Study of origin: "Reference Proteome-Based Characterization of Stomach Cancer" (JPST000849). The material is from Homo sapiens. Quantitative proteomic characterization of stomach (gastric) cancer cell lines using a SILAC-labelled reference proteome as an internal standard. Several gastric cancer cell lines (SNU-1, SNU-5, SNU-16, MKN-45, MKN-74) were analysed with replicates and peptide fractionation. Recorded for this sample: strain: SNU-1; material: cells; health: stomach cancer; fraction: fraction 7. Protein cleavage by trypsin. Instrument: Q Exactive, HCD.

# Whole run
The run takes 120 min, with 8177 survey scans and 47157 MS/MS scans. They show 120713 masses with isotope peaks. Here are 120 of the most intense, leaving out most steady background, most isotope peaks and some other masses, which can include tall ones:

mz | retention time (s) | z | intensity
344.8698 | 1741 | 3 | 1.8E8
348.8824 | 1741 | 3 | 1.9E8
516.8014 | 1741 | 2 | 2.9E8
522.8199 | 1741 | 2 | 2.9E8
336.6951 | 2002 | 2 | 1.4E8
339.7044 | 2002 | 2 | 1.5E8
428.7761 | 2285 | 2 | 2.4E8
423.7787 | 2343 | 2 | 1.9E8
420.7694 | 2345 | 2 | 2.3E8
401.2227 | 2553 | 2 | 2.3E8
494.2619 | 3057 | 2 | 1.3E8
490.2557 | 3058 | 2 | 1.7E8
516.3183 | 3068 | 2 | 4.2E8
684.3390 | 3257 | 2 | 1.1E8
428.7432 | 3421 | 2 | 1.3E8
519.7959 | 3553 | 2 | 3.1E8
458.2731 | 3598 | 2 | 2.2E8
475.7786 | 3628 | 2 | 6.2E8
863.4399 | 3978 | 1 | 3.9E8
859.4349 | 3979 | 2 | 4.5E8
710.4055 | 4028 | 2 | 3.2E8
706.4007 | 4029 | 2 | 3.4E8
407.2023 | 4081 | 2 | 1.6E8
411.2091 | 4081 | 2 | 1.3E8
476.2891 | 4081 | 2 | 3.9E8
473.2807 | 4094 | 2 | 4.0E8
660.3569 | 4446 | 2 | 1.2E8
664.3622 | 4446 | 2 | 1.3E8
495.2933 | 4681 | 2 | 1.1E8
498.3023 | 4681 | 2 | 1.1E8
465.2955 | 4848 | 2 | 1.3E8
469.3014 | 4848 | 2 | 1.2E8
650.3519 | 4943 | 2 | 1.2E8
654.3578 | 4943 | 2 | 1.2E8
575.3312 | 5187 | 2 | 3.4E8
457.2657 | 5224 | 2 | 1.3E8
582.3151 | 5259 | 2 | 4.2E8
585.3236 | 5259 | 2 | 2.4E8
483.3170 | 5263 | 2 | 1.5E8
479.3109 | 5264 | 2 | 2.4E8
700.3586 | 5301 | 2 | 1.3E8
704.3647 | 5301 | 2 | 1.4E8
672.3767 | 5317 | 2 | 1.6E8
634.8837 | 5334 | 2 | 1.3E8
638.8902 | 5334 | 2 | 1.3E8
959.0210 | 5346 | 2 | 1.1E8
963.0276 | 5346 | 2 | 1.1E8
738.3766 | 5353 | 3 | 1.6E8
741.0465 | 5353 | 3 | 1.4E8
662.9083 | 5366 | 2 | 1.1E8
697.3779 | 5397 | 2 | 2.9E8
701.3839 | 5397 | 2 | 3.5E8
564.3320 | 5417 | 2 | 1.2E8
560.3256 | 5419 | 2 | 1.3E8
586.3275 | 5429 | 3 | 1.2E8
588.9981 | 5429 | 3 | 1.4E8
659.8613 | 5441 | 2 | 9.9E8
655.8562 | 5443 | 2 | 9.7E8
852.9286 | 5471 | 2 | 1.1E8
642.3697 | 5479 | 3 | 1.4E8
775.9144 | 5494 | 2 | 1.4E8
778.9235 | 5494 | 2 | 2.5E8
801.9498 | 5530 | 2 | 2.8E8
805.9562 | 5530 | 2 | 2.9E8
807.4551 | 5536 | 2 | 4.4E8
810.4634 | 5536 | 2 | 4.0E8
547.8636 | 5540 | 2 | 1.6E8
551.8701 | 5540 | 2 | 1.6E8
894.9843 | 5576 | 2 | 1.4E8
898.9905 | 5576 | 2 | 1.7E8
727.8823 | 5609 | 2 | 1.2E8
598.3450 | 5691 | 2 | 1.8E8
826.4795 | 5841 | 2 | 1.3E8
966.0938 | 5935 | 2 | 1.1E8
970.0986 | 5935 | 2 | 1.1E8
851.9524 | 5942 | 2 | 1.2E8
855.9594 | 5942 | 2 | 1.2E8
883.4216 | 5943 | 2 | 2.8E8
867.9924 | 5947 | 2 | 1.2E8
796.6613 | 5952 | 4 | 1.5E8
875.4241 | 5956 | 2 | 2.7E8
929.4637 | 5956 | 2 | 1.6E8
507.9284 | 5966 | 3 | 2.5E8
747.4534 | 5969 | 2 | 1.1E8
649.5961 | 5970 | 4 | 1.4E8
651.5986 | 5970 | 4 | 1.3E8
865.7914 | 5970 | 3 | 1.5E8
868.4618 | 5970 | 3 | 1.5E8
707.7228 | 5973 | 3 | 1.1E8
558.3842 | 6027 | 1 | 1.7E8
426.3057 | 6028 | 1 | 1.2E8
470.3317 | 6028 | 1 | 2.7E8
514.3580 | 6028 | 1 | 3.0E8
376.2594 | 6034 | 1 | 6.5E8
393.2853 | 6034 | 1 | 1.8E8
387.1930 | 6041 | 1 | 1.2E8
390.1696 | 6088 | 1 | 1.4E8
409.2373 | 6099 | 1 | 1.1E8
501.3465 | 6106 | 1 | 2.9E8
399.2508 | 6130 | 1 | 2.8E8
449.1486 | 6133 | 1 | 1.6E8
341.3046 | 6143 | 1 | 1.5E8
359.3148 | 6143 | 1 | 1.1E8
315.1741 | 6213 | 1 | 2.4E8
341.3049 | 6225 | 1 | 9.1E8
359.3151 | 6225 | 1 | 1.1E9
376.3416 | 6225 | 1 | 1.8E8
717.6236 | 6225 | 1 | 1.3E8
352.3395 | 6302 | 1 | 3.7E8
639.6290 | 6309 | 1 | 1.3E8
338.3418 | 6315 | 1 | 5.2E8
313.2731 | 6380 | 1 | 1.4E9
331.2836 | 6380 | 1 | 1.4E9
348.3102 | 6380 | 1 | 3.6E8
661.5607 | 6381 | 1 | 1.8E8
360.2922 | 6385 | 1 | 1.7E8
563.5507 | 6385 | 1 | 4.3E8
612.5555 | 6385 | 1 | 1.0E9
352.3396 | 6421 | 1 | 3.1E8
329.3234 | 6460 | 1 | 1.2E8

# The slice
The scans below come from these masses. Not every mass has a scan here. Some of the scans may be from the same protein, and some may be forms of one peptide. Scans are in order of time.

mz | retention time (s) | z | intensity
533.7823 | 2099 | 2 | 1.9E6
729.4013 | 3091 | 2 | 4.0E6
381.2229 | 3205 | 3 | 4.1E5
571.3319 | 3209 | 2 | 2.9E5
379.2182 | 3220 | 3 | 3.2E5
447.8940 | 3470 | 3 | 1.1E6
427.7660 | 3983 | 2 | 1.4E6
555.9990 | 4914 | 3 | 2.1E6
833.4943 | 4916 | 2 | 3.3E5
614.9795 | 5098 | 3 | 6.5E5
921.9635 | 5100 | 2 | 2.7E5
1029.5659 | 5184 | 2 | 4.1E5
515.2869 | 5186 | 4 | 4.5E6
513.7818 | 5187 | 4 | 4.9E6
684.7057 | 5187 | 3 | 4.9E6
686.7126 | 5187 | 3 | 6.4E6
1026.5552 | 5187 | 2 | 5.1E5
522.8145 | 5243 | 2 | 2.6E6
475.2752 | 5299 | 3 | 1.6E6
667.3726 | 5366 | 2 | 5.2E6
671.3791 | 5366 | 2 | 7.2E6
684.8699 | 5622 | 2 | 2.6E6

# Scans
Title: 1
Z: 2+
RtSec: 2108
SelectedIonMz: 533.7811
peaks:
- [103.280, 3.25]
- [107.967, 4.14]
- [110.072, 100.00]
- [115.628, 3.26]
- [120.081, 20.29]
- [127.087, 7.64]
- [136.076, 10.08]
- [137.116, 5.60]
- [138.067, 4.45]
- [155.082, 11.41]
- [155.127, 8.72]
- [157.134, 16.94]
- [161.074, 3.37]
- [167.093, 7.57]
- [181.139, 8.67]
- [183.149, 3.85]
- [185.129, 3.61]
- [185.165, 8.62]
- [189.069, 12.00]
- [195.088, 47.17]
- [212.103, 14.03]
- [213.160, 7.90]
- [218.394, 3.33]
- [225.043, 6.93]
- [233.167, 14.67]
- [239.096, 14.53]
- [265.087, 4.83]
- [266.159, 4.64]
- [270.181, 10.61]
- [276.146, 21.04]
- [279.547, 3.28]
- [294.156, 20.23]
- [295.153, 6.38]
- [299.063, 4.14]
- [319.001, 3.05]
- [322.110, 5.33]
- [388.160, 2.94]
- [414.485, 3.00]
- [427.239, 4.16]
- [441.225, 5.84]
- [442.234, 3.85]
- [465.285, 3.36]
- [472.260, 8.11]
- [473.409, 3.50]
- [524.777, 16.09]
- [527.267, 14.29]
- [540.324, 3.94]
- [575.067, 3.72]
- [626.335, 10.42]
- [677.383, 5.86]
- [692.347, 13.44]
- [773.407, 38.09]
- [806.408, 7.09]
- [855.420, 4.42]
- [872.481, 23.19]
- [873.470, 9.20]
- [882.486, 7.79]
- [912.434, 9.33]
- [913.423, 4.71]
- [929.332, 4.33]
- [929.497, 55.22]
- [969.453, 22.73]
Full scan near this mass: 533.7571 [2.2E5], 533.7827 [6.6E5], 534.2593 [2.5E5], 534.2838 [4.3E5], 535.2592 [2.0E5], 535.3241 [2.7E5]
Assignments:
- 110.072: imm H
- 120.081: imm F
- 167.093: a2
- 181.139: y1
- 195.088: b2
- 266.159: a3
- 276.146: b3-H2O
- 294.156: b3
- 295.153: y2-NH3
- 441.225: b4
- 524.777: parent-H2O²⁺
- 527.267: y5
- 626.335: y6
- 773.407: y7
- 872.481: y8
- 929.497: y9
Interpretation: HGVFVGSAMR(+6.02) (confidence 0.99)

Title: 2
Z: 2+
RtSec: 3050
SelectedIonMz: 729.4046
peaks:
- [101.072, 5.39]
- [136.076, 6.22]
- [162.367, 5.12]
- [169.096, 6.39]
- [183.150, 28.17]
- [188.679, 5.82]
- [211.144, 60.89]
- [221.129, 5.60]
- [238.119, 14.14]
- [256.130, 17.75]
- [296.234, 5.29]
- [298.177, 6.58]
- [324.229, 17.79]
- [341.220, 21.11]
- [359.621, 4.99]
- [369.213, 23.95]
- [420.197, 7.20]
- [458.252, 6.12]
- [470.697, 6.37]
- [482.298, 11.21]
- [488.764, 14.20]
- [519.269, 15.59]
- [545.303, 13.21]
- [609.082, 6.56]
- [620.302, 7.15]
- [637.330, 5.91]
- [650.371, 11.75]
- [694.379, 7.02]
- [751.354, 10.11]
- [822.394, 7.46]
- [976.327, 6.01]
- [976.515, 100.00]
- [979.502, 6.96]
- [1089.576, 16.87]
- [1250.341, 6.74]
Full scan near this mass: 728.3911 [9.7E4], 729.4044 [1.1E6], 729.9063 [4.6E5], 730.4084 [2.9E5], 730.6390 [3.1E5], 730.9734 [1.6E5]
Assignments:
- 169.096: internal PA
- 183.150: internal PL-CO
- 211.144: internal PL
- 238.119: b3-H2O
- 256.130: b3
- 298.177: internal SPL
- 324.229: internal PLL
- 341.220: a4
- 369.213: b4
- 420.197: internal PANH
- 458.252: y4
- 482.298: b5
- 488.764: y9²⁺
- 519.269: internal PANHV
- 545.303: y10²⁺
- 650.371: y12²⁺
- 694.379: y6
- 976.515: y9
Interpretation: ASPLLPANHVTMAK(+8.01) (confidence 0.90)

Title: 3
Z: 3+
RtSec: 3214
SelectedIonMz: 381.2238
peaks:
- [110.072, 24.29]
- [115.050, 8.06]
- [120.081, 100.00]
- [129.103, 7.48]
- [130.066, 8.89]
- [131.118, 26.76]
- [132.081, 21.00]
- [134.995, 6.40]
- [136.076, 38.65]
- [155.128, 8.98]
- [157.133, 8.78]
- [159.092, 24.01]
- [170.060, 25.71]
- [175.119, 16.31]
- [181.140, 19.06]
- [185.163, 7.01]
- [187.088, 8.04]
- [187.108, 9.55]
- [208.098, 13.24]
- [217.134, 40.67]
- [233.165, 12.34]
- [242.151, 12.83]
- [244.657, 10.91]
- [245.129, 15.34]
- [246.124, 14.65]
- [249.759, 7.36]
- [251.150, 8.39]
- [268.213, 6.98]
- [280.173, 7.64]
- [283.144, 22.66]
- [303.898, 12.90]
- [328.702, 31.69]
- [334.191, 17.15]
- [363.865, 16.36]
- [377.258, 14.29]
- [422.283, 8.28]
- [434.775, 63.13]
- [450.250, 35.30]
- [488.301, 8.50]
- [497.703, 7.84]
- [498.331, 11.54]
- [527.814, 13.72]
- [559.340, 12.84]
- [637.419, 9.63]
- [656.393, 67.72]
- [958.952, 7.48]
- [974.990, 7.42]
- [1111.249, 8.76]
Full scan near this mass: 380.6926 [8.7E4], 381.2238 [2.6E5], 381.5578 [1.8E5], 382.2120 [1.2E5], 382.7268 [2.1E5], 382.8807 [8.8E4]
Assignments:
- 110.072: imm H
- 120.081: imm F
- 181.140: y1
- 242.151: b2
- 244.657: y4²⁺
- 280.173: y5²⁺
- 328.702: y6²⁺
- 488.301: y4
- 559.340: y5
- 656.393: y6
Interpretation: LQPFPAHIGR(+6.02) (confidence 0.98)

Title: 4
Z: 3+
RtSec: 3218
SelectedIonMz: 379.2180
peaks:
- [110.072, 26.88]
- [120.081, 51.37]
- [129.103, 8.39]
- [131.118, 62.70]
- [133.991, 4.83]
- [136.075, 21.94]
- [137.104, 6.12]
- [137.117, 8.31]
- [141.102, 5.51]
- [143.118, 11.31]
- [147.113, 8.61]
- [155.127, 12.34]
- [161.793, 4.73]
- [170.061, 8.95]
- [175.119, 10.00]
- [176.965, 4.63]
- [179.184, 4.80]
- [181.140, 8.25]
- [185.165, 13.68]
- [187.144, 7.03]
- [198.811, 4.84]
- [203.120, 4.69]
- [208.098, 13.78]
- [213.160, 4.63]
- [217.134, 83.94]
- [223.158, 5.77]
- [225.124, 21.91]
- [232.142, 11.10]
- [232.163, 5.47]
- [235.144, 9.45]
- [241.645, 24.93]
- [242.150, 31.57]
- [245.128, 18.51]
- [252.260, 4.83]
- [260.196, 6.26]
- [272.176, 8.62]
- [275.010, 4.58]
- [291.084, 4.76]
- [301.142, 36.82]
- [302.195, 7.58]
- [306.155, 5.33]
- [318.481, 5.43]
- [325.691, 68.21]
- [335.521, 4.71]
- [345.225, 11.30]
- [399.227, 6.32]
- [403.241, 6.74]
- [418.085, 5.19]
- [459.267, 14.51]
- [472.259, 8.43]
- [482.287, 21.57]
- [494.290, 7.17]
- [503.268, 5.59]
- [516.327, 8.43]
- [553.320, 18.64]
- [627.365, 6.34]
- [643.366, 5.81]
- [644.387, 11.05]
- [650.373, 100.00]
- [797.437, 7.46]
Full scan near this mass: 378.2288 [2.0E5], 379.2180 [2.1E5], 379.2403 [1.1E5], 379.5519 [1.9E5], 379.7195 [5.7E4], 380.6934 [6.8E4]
Against scan 3, the neutral mass is about 6.02 Da lighter. Recurring here: scan 3's b2. Shifted by that mass, divided by the ion's charge: that scan's y1 to 175.119, y4 to 482.287, y4²⁺ to 241.645, y5 to 553.320, y6 to 650.373.
Assignments:
- 110.072: imm H
- 120.081: imm F
- 175.119: y1
- 217.134: internal PF-CO
- 225.124: b2-NH3
- 232.142: y2
- 241.645: y4²⁺
- 242.150: b2
- 245.128: internal PF
- 306.155: internal PAH
- 325.691: y6²⁺
- 345.225: y3
- 399.227: y7²⁺
- 472.259: b9-H2O²⁺
- 482.287: y4
- 503.268: y9-NH3²⁺
- 553.320: y5
- 650.373: y6
- 797.437: y7
Interpretation: LQPFPAHIGR (confidence 0.99)

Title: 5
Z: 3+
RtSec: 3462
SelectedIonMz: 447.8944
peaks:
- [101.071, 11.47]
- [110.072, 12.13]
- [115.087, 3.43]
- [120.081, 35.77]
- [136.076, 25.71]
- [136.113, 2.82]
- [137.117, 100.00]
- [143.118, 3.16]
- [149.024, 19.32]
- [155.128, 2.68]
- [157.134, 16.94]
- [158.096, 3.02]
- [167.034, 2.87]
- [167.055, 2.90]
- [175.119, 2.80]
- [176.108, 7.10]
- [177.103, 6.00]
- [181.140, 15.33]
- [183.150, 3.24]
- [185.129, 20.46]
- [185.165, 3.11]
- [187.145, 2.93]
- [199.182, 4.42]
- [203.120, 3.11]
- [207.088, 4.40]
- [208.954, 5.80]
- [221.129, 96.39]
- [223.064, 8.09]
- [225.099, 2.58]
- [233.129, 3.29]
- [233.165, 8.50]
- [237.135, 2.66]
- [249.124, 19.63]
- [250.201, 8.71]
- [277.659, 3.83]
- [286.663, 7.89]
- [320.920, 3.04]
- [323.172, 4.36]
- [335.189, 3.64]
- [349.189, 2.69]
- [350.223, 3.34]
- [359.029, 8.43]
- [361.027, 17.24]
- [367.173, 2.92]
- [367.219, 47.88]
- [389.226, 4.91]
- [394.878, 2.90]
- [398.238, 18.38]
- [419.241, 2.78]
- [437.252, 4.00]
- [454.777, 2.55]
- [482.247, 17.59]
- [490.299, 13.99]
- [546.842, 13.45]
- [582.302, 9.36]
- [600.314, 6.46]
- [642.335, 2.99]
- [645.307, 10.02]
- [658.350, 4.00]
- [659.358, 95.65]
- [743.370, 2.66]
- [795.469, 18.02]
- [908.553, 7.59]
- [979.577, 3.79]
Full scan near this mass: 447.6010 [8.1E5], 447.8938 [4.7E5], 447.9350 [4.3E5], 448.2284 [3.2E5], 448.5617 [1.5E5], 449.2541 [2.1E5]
Assignments:
- 110.072: imm H
- 136.076: imm Y
- 181.140: y1
- 185.165: a2
- 349.189: b6²⁺
- 350.223: b3
- 367.219: y2
- 419.241: b4-H2O
- 437.252: b4
- 482.247: y3
- 582.302: b5-H2O
- 600.314: b5
- 645.307: y4
Interpretation: LVHSYPYDWR(+6.02) (confidence 0.99)

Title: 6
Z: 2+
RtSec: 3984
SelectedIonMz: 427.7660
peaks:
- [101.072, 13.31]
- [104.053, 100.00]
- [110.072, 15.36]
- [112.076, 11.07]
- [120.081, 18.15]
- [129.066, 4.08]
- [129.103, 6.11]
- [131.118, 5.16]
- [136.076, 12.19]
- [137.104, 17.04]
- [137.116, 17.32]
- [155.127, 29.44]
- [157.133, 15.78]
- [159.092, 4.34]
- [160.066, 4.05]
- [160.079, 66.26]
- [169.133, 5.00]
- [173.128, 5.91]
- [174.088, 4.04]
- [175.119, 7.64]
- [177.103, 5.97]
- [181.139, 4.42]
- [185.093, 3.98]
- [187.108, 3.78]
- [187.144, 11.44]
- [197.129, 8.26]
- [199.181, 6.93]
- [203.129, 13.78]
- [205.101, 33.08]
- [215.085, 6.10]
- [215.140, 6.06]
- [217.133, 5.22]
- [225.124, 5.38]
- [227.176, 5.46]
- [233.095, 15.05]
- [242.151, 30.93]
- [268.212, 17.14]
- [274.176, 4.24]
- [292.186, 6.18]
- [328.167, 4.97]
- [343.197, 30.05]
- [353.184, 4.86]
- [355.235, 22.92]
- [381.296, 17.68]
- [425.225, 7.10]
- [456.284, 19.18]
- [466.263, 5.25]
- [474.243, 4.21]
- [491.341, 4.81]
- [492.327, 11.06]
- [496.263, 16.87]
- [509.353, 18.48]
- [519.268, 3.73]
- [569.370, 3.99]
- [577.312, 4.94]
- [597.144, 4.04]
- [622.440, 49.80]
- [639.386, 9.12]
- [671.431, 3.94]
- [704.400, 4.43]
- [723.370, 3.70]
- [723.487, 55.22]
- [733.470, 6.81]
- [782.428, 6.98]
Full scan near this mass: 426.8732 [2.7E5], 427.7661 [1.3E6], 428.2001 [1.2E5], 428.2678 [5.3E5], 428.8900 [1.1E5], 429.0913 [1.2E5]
Assignments:
- 101.072: imm Q
- 104.053: imm M
- 137.116: y1-H2O
- 155.127: y1
- 187.144: internal TL-CO
- 197.129: internal TL-H2O
- 199.181: internal LI-CO
- 205.101: a2
- 215.085: b2-H2O
- 215.140: internal TL
- 227.176: internal LI
- 233.095: b2
- 242.151: internal LQ
- 268.212: y2
- 328.167: b3-H2O
- 343.197: internal TLQ
- 355.235: internal LQL
- 381.296: y3
- 456.284: internal TLQL
- 474.243: b4
- 491.341: y4-H2O
- 492.327: y4-NH3
- 509.353: y4
- 622.440: y5
- 723.487: y6
Interpretation: MTLQLIK(+8.01) (confidence 0.99)

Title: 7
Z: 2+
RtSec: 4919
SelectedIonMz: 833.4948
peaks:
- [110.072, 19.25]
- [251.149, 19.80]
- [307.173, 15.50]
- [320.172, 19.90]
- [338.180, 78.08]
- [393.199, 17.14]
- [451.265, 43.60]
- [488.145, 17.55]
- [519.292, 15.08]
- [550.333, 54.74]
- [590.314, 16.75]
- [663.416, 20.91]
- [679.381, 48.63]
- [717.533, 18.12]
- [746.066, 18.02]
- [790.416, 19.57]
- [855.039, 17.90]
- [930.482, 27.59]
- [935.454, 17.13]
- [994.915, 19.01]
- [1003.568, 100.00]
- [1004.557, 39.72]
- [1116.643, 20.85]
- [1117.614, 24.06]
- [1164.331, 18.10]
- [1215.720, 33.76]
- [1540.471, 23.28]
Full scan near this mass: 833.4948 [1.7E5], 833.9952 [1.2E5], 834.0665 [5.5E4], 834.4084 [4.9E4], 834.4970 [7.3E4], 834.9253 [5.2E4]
Assignments:
- 110.072: imm H
- 251.149: internal HL
- 320.172: b3-H2O
- 338.180: b3
- 451.265: b4
- 550.333: b5
- 663.416: b6
- 679.381: y6
- 790.416: y7-NH3
- 1003.568: y9
- 1116.643: y10
- 1215.720: y11
Interpretation: ISHLVLPVQPENALK(+8.01) (confidence 0.90)

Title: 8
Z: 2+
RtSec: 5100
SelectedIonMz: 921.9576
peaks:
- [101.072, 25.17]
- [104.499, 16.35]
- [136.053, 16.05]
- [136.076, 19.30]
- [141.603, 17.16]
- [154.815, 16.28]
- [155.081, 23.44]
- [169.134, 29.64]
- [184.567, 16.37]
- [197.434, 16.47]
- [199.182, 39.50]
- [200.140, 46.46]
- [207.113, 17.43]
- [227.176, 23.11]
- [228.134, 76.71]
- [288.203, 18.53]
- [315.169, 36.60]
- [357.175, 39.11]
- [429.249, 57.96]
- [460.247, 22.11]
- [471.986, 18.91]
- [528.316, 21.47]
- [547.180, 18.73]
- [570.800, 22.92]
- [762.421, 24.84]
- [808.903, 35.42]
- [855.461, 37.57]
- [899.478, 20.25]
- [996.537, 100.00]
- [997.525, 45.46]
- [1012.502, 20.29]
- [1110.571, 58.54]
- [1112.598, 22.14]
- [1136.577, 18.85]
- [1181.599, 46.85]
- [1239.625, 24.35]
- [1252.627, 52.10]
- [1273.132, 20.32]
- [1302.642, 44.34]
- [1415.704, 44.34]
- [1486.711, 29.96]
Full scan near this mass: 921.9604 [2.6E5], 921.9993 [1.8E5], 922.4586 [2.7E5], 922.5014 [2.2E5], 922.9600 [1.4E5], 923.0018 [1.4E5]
Assignments:
- 136.076: imm Y
- 200.140: a2
- 228.134: b2
- 357.175: b3
- 429.249: y3
- 528.316: y4
- 762.421: y6
- 899.478: y7
- 996.537: y8
- 1110.571: y9
- 1181.599: y10
- 1252.627: y11
- 1415.704: y12
Interpretation: NLEAYAANPHSFVFTR(+6.02) (confidence 0.90)

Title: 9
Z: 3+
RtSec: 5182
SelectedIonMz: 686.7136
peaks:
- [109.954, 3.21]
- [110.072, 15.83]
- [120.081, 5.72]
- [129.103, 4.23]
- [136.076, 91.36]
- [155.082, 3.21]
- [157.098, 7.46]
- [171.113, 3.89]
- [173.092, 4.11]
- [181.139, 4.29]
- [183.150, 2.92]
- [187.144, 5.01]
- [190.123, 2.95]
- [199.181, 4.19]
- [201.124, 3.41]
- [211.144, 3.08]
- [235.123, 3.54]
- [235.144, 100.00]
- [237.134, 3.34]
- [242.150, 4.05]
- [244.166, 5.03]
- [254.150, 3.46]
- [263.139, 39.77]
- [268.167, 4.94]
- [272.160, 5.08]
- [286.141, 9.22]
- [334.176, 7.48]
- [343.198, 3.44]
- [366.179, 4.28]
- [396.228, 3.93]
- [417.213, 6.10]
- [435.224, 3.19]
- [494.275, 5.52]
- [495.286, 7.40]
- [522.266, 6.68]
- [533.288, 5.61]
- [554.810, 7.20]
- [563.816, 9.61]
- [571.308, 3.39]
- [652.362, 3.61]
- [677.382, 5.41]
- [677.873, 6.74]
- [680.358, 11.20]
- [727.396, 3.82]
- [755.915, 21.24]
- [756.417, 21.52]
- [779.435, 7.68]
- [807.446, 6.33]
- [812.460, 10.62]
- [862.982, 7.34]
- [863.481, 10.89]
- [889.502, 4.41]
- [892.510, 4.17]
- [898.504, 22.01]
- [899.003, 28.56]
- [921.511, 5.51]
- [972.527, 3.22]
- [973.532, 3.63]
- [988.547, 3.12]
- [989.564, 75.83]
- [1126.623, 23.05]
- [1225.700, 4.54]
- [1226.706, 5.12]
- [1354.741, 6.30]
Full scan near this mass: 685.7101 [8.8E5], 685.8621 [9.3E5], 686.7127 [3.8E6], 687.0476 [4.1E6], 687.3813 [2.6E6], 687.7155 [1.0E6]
Assignments:
- 110.072: imm H
- 120.081: imm F
- 129.103: internal GV-CO
- 136.076: imm Y
- 155.082: internal AT-H2O
- 157.098: internal GV
- 171.113: internal VA
- 173.092: internal AT
- 181.139: y1
- 183.150: internal PL-CO
- 211.144: internal PL
- 235.144: a2
- 237.134: internal VH
- 254.150: internal VAT-H2O
- 263.139: b2
- 272.160: internal VAT
- 286.141: internal GVE
- 334.176: b3
- 343.198: internal ATLG
- 366.179: internal EVH
- 396.228: y3
- 417.213: b4-H2O
- 435.224: b4
- 495.286: y8²⁺
- 533.288: y4
- 554.810: y9-H2O²⁺
- 563.816: y9²⁺
- 677.873: y11²⁺
- 680.358: y5
- 755.915: y13²⁺
- 756.417: y13²⁺ M+1
- 779.435: y6
- 812.460: y14²⁺
- 862.982: y15²⁺
- 863.481: y15²⁺ M+1
- 889.502: y16-H2O²⁺
- 892.510: y7
- 898.504: y16²⁺
- 899.003: y16²⁺ M+1
- 989.564: y8
- 1126.623: y9
- 1225.700: y10
- 1226.706: y10 M+1
- 1354.741: y11
Interpretation: YVATLGVEVHPLVFHTNR(+6.02) (confidence 0.99)

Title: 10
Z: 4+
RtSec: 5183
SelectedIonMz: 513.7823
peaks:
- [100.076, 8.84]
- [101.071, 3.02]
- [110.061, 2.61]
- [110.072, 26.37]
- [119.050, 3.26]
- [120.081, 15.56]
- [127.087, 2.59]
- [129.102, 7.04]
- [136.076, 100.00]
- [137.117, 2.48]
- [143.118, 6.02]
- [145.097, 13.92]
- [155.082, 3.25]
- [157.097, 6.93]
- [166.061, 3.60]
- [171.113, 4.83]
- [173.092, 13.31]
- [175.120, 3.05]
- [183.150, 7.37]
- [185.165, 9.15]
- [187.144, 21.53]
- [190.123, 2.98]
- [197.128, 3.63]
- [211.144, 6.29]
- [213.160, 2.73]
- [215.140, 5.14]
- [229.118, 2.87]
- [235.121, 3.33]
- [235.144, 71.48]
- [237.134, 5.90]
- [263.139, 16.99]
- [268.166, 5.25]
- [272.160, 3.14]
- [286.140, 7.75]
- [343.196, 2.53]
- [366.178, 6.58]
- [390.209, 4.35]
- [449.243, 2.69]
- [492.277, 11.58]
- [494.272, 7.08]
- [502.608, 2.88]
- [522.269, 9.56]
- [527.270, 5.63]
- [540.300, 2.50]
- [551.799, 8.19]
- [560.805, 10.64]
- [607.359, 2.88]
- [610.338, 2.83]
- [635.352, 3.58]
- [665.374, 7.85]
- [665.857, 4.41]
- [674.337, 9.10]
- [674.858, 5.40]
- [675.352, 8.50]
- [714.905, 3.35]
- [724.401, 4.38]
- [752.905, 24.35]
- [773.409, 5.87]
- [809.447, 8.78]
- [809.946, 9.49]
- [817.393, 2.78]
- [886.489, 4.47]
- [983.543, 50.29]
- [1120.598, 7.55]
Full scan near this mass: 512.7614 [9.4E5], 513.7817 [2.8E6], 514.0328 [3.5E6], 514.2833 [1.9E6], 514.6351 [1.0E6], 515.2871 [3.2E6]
Compared with scan 9, the neutral mass is about 6.02 Da lighter. Recurring here: that scan's b2. Shifted by that mass: scan 9's y1 to 175.120, y3 to 390.209, y4 to 527.270, y5 to 674.337, y6 to 773.409.
Assignments:
- 110.072: imm H
- 120.081: imm F
- 129.102: internal GV-CO
- 136.076: imm Y
- 143.118: internal VA-CO
- 145.097: internal AT-CO
- 155.082: internal AT-H2O
- 157.097: internal GV
- 171.113: internal VA
- 173.092: internal AT
- 175.120: y1
- 183.150: internal PL-CO
- 185.165: internal LV-CO
- 187.144: internal TL-CO
- 197.128: internal TL-H2O
- 211.144: internal PL
- 213.160: internal LV
- 215.140: internal TL
- 229.118: internal VE
- 235.121: internal HP
- 235.144: a2
- 237.134: internal VH
- 263.139: b2
- 272.160: internal VAT
- 286.140: internal GVE
- 343.196: internal ATLG
- 366.178: internal EVH
- 390.209: y3
- 492.277: y8²⁺
- 527.270: y4
- 551.799: y9-H2O²⁺
- 560.805: y9²⁺
- 610.338: y10²⁺
- 665.857: y11-H2O²⁺
- 674.337: y5
- 674.858: y11²⁺
- 724.401: y12²⁺
- 752.905: y13²⁺
- 773.409: y6
- 809.447: y14²⁺
- 809.946: y14²⁺ M+1
- 886.489: y7
- 983.543: y8
- 1120.598: y9
Interpretation: YVATLGVEVHPLVFHTNR (confidence 0.99)

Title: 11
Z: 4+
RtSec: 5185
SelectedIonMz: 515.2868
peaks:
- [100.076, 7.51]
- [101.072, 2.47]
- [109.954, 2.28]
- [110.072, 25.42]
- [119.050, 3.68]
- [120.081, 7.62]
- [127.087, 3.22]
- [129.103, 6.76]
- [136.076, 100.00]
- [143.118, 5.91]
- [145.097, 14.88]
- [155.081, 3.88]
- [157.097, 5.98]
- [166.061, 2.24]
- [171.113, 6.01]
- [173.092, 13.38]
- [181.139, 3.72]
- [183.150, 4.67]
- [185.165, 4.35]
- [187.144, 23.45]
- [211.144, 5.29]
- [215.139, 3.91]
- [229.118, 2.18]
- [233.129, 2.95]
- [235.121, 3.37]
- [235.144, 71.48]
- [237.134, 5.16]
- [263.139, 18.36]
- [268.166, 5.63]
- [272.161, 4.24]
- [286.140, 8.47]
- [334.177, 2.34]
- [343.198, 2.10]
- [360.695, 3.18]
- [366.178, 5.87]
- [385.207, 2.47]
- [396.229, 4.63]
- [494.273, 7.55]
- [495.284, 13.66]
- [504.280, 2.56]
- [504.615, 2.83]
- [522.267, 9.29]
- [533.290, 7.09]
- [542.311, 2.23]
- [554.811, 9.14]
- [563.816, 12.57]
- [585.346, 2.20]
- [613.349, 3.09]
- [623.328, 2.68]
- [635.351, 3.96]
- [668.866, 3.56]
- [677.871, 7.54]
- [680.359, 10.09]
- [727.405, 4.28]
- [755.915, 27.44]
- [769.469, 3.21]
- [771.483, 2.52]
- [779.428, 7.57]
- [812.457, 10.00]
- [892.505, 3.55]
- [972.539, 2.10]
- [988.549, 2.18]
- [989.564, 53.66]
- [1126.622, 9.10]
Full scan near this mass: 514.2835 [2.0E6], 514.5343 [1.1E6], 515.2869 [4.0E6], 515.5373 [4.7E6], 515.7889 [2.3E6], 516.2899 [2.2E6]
Same neutral mass as scan 9, at another charge and at about the same time. Recurring here: scan 9's y7, y8, y8²⁺, y9, y9²⁺, y11²⁺, y13²⁺ and y14²⁺.
Assignments:
- 110.072: imm H
- 120.081: imm F
- 129.103: internal GV-CO
- 136.076: imm Y
- 143.118: internal VA-CO
- 145.097: internal AT-CO
- 155.081: internal AT-H2O
- 157.097: internal GV
- 171.113: internal VA
- 173.092: internal AT
- 181.139: y1
- 183.150: internal PL-CO
- 187.144: internal TL-CO
- 211.144: internal PL
- 215.139: internal TL
- 229.118: internal VE
- 235.121: internal HP
- 235.144: a2
- 237.134: internal VH
- 263.139: b2
- 272.161: internal VAT
- 286.140: internal GVE
- 334.177: b3
- 343.198: internal ATLG
- 366.178: internal EVH
- 385.207: internal GVEV
- 396.229: y3
- 495.284: y8²⁺
- 504.280: y13³⁺
- 504.615: y13³⁺ M+1
- 533.290: y4
- 554.811: y9-H2O²⁺
- 563.816: y9²⁺
- 613.349: y10²⁺
- 668.866: y11-H2O²⁺
- 677.871: y11²⁺
- 680.359: y5
- 727.405: y12²⁺
- 755.915: y13²⁺
- 779.428: y6
- 812.457: y14²⁺
- 892.505: y7
- 972.539: y8-NH3
- 989.564: y8
- 1126.622: y9
Interpretation: YVATLGVEVHPLVFHTNR(+6.02) (confidence 0.99)

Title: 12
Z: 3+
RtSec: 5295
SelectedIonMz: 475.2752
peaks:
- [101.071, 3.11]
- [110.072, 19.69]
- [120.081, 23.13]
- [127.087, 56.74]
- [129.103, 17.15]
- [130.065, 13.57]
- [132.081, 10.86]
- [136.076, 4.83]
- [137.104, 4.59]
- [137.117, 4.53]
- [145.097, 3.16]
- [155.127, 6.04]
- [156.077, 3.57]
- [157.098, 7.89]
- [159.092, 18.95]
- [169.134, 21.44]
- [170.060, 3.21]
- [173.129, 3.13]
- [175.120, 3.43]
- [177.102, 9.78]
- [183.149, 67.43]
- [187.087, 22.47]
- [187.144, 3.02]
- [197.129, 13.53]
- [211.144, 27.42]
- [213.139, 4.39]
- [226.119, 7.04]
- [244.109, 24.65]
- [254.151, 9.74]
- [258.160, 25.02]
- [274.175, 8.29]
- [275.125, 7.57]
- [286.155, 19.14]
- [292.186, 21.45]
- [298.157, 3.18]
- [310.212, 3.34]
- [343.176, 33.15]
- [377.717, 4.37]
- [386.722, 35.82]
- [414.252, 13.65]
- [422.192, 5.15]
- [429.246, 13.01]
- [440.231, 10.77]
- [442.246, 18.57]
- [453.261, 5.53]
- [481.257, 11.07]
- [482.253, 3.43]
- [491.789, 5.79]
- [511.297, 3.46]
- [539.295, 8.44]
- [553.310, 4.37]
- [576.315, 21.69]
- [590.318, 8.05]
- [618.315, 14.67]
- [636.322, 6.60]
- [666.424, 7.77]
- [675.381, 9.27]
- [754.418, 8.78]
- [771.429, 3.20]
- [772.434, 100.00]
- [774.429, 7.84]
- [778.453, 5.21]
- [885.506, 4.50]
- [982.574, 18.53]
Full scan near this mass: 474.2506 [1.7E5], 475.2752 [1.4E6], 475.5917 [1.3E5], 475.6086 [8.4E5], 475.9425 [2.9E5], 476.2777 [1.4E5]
Assignments:
- 110.072: imm H
- 120.081: imm F
- 129.103: internal GV-CO
- 137.117: y1-H2O
- 155.127: y1
- 157.098: internal GV
- 159.092: imm W
- 169.134: internal VP-CO
- 183.149: internal PI-CO
- 197.129: internal VP
- 211.144: internal PI
- 244.109: internal WG
- 254.151: internal GVP
- 258.160: a2
- 274.175: y2-H2O
- 275.125: internal HH
- 286.155: b2
- 292.186: y2
- 310.212: internal VPI
- 343.176: b3
- 386.722: y6²⁺
- 414.252: a4
- 422.192: internal FHH
- 429.246: y3
- 440.231: internal WGVP
- 442.246: b4
- 481.257: internal PVFH
- 491.789: y8²⁺
- 539.295: b5
- 576.315: y4
- 618.315: internal PVFHH
- 675.381: y5
- 772.434: y6
- 982.574: y8
Interpretation: VWGVPIPVFHHK(+8.01) (confidence 0.99)

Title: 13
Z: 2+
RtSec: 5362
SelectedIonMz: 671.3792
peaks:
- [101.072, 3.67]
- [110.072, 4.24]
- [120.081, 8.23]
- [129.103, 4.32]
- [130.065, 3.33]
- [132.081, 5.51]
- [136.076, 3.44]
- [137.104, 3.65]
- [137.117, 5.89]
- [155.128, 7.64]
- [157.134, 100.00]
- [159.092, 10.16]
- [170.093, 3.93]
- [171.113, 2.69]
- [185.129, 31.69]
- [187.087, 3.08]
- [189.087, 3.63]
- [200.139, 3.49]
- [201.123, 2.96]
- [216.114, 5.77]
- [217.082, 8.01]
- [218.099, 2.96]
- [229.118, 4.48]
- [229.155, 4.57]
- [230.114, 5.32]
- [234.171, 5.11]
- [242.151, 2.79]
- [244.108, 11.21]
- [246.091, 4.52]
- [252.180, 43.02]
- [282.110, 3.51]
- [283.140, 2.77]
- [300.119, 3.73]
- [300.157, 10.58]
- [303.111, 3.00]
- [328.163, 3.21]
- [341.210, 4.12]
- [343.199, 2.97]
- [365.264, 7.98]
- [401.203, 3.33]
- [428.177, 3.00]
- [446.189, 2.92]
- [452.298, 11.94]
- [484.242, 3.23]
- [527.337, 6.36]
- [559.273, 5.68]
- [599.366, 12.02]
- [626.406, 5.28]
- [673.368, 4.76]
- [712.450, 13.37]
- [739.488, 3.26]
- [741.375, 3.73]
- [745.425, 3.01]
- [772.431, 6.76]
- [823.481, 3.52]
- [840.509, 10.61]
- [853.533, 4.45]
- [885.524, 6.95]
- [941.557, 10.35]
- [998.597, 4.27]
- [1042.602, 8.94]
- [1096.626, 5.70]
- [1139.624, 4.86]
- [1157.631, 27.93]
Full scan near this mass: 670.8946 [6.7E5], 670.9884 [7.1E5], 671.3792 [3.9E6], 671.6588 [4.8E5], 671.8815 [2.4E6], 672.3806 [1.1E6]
Assignments:
- 101.072: imm Q
- 120.081: imm F
- 137.117: y1-H2O
- 155.128: y1
- 157.134: a2
- 185.129: b2
- 189.087: internal DT-CO
- 201.123: internal SL
- 217.082: internal DT
- 229.118: internal ID
- 230.114: internal TQ
- 234.171: y2-H2O
- 242.151: internal QL
- 252.180: y2
- 300.157: b3
- 343.199: internal TQL
- 365.264: y3
- 401.203: b4
- 446.189: internal DTTQ
- 452.298: y4
- 484.242: b5-H2O
- 599.366: y5
- 712.450: y6
- 823.481: y7-NH3
- 840.509: y7
- 941.557: y8
- 1042.602: y9
- 1139.624: y10-H2O
- 1157.631: y10
Interpretation: AIDTTQLFSLPK(+8.01) (confidence 0.99)

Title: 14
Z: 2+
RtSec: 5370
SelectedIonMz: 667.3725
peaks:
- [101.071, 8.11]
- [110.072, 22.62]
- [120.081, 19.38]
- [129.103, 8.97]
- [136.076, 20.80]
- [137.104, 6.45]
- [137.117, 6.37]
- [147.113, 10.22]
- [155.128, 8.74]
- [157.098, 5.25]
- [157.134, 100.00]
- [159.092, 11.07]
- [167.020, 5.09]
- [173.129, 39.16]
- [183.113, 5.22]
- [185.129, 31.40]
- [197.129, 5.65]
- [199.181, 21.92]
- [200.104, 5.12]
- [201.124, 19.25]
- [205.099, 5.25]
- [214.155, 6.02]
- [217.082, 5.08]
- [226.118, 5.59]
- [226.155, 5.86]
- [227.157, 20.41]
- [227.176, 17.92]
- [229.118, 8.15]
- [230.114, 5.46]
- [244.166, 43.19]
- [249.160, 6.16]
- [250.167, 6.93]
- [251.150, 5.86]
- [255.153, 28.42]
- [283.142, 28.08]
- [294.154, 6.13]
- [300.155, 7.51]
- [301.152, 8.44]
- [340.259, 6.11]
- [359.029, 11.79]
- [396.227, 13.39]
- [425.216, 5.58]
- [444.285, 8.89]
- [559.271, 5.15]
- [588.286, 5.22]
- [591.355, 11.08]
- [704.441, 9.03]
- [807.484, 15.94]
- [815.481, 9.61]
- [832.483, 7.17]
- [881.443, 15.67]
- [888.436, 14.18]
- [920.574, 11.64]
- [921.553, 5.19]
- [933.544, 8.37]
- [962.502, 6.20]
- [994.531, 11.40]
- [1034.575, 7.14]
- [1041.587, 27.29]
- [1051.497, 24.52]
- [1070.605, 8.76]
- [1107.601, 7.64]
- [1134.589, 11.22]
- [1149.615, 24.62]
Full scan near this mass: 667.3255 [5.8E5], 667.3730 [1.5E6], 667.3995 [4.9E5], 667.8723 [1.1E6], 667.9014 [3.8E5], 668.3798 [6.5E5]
Compared with scan 13, the neutral mass is about 8.01 Da lighter. The peaks in common include scan 13's b2 and b3. Moved by the same mass: scan 13's y1 to 147.113, y2 to 244.166, y4 to 444.285, y5 to 591.355, y6 to 704.441.
Assignments:
- 101.071: imm Q
- 120.081: imm F
- 129.103: y1-H2O
- 147.113: y1
- 157.134: a2
- 185.129: b2
- 226.155: y2-H2O
- 244.166: y2
- 300.155: b3
- 444.285: y4
- 591.355: y5
- 704.441: y6
- 815.481: y7-NH3
- 832.483: y7
- 933.544: y8
- 1034.575: y9
- 1149.615: y10
Interpretation: AIDTTQLFSLPK (confidence 0.99)

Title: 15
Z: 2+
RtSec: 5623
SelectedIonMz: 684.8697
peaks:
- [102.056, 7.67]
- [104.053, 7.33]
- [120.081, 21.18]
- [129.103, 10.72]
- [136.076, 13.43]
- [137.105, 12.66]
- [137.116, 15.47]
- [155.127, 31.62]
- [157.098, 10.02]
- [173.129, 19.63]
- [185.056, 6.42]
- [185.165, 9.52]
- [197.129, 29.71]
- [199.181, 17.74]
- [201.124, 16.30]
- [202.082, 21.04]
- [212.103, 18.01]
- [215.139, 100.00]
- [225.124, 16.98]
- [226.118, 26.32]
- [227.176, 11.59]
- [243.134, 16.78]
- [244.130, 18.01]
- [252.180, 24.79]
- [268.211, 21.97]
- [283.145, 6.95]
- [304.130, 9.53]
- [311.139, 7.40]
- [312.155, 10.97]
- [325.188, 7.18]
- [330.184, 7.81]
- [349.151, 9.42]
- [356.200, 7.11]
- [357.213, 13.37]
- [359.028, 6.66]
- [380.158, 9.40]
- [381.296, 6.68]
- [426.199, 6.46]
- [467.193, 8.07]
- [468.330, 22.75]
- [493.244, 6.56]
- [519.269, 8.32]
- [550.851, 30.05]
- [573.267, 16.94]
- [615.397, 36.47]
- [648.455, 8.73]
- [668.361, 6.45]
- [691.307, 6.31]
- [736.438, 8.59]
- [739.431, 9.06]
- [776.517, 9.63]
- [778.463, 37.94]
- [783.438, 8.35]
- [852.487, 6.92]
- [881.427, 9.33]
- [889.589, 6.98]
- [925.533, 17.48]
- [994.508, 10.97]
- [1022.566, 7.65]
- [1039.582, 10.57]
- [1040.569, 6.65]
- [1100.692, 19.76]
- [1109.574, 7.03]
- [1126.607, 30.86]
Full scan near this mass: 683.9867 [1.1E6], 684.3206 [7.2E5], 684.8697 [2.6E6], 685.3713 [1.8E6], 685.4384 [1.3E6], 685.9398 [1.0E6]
Assignments:
- 102.056: a1
- 120.081: imm F
- 136.076: imm Y
- 137.116: y1-H2O
- 155.127: y1
- 173.129: internal LS-CO
- 199.181: internal II-CO
- 201.124: internal LS
- 202.082: internal SN
- 215.139: a2
- 225.124: b2-H2O
- 227.176: internal II
- 243.134: b2
- 268.211: y2
- 283.145: internal FY-CO
- 311.139: internal FY
- 312.155: b3-H2O
- 349.151: internal SNF
- 381.296: y3
- 426.199: b4-H2O
- 468.330: y4
- 573.267: b5-H2O
- 615.397: y5
- 778.463: y6
- 925.533: y7
- 1039.582: y8
- 1109.574: y9-NH3
- 1126.607: y9
Interpretation: ELSNFYFSIIK(+8.01) (confidence 0.99)

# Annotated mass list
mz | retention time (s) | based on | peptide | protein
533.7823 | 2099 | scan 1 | HGVFVGSAMR(+6.02) | PCK2
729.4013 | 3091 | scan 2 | ASPLLPANHVTMAK(+8.01) | IARS2
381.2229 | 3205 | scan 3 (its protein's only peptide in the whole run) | LQPFPAHIGR(+6.02) | GIT2 (rests on one peptide)
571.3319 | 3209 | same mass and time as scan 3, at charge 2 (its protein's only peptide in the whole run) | LQPFPAHIGR(+6.02) | GIT2 (rests on one peptide)
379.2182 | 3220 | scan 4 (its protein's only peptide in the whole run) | LQPFPAHIGR | GIT2 (rests on one peptide)
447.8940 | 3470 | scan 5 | LVHSYPYDWR(+6.02) | IARS2
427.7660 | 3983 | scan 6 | MTLQLIK(+8.01) | PPAN
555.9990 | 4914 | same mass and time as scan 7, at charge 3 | ISHLVLPVQPENALK(+8.01) | TOR1AIP1
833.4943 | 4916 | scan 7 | ISHLVLPVQPENALK(+8.01) | TOR1AIP1
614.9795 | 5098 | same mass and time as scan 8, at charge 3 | NLEAYAANPHSFVFTR(+6.02) | PPAN
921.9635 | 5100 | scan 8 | NLEAYAANPHSFVFTR(+6.02) | PPAN
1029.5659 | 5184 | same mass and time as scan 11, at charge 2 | YVATLGVEVHPLVFHTNR(+6.02) | RAN
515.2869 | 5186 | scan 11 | YVATLGVEVHPLVFHTNR(+6.02) | RAN
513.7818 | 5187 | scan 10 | YVATLGVEVHPLVFHTNR | RAN
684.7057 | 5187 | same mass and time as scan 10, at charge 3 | YVATLGVEVHPLVFHTNR | RAN
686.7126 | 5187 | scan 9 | YVATLGVEVHPLVFHTNR(+6.02) | RAN
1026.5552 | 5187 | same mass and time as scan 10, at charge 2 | YVATLGVEVHPLVFHTNR | RAN
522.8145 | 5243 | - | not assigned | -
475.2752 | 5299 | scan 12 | VWGVPIPVFHHK(+8.01) | IARS2
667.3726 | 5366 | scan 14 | AIDTTQLFSLPK | PCK2
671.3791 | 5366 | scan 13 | AIDTTQLFSLPK(+8.01) | PCK2
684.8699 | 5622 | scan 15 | ELSNFYFSIIK(+8.01) | IARS2

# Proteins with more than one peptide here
- Scans 1, 13 and 14: 2 peptides of Phosphoenolpyruvate carboxykinase [GTP], mitochondrial (PCK2, Q16822). These scans cover residues 470-479 and 589-600 of its 640 residues.
- Scans 2, 5, 12 and 15: 4 peptides of Isoleucine--tRNA ligase, mitochondrial (IARS2, Q9NSE4). These scans cover residues 373-386, 459-468, 527-538 and 793-803 of its 1012 residues.
- Scans 6 and 8: 2 peptides of Suppressor of SWI4 1 homolog (PPAN, Q9NQ55). These scans cover residues 21-36 and 279-285 of its 473 residues.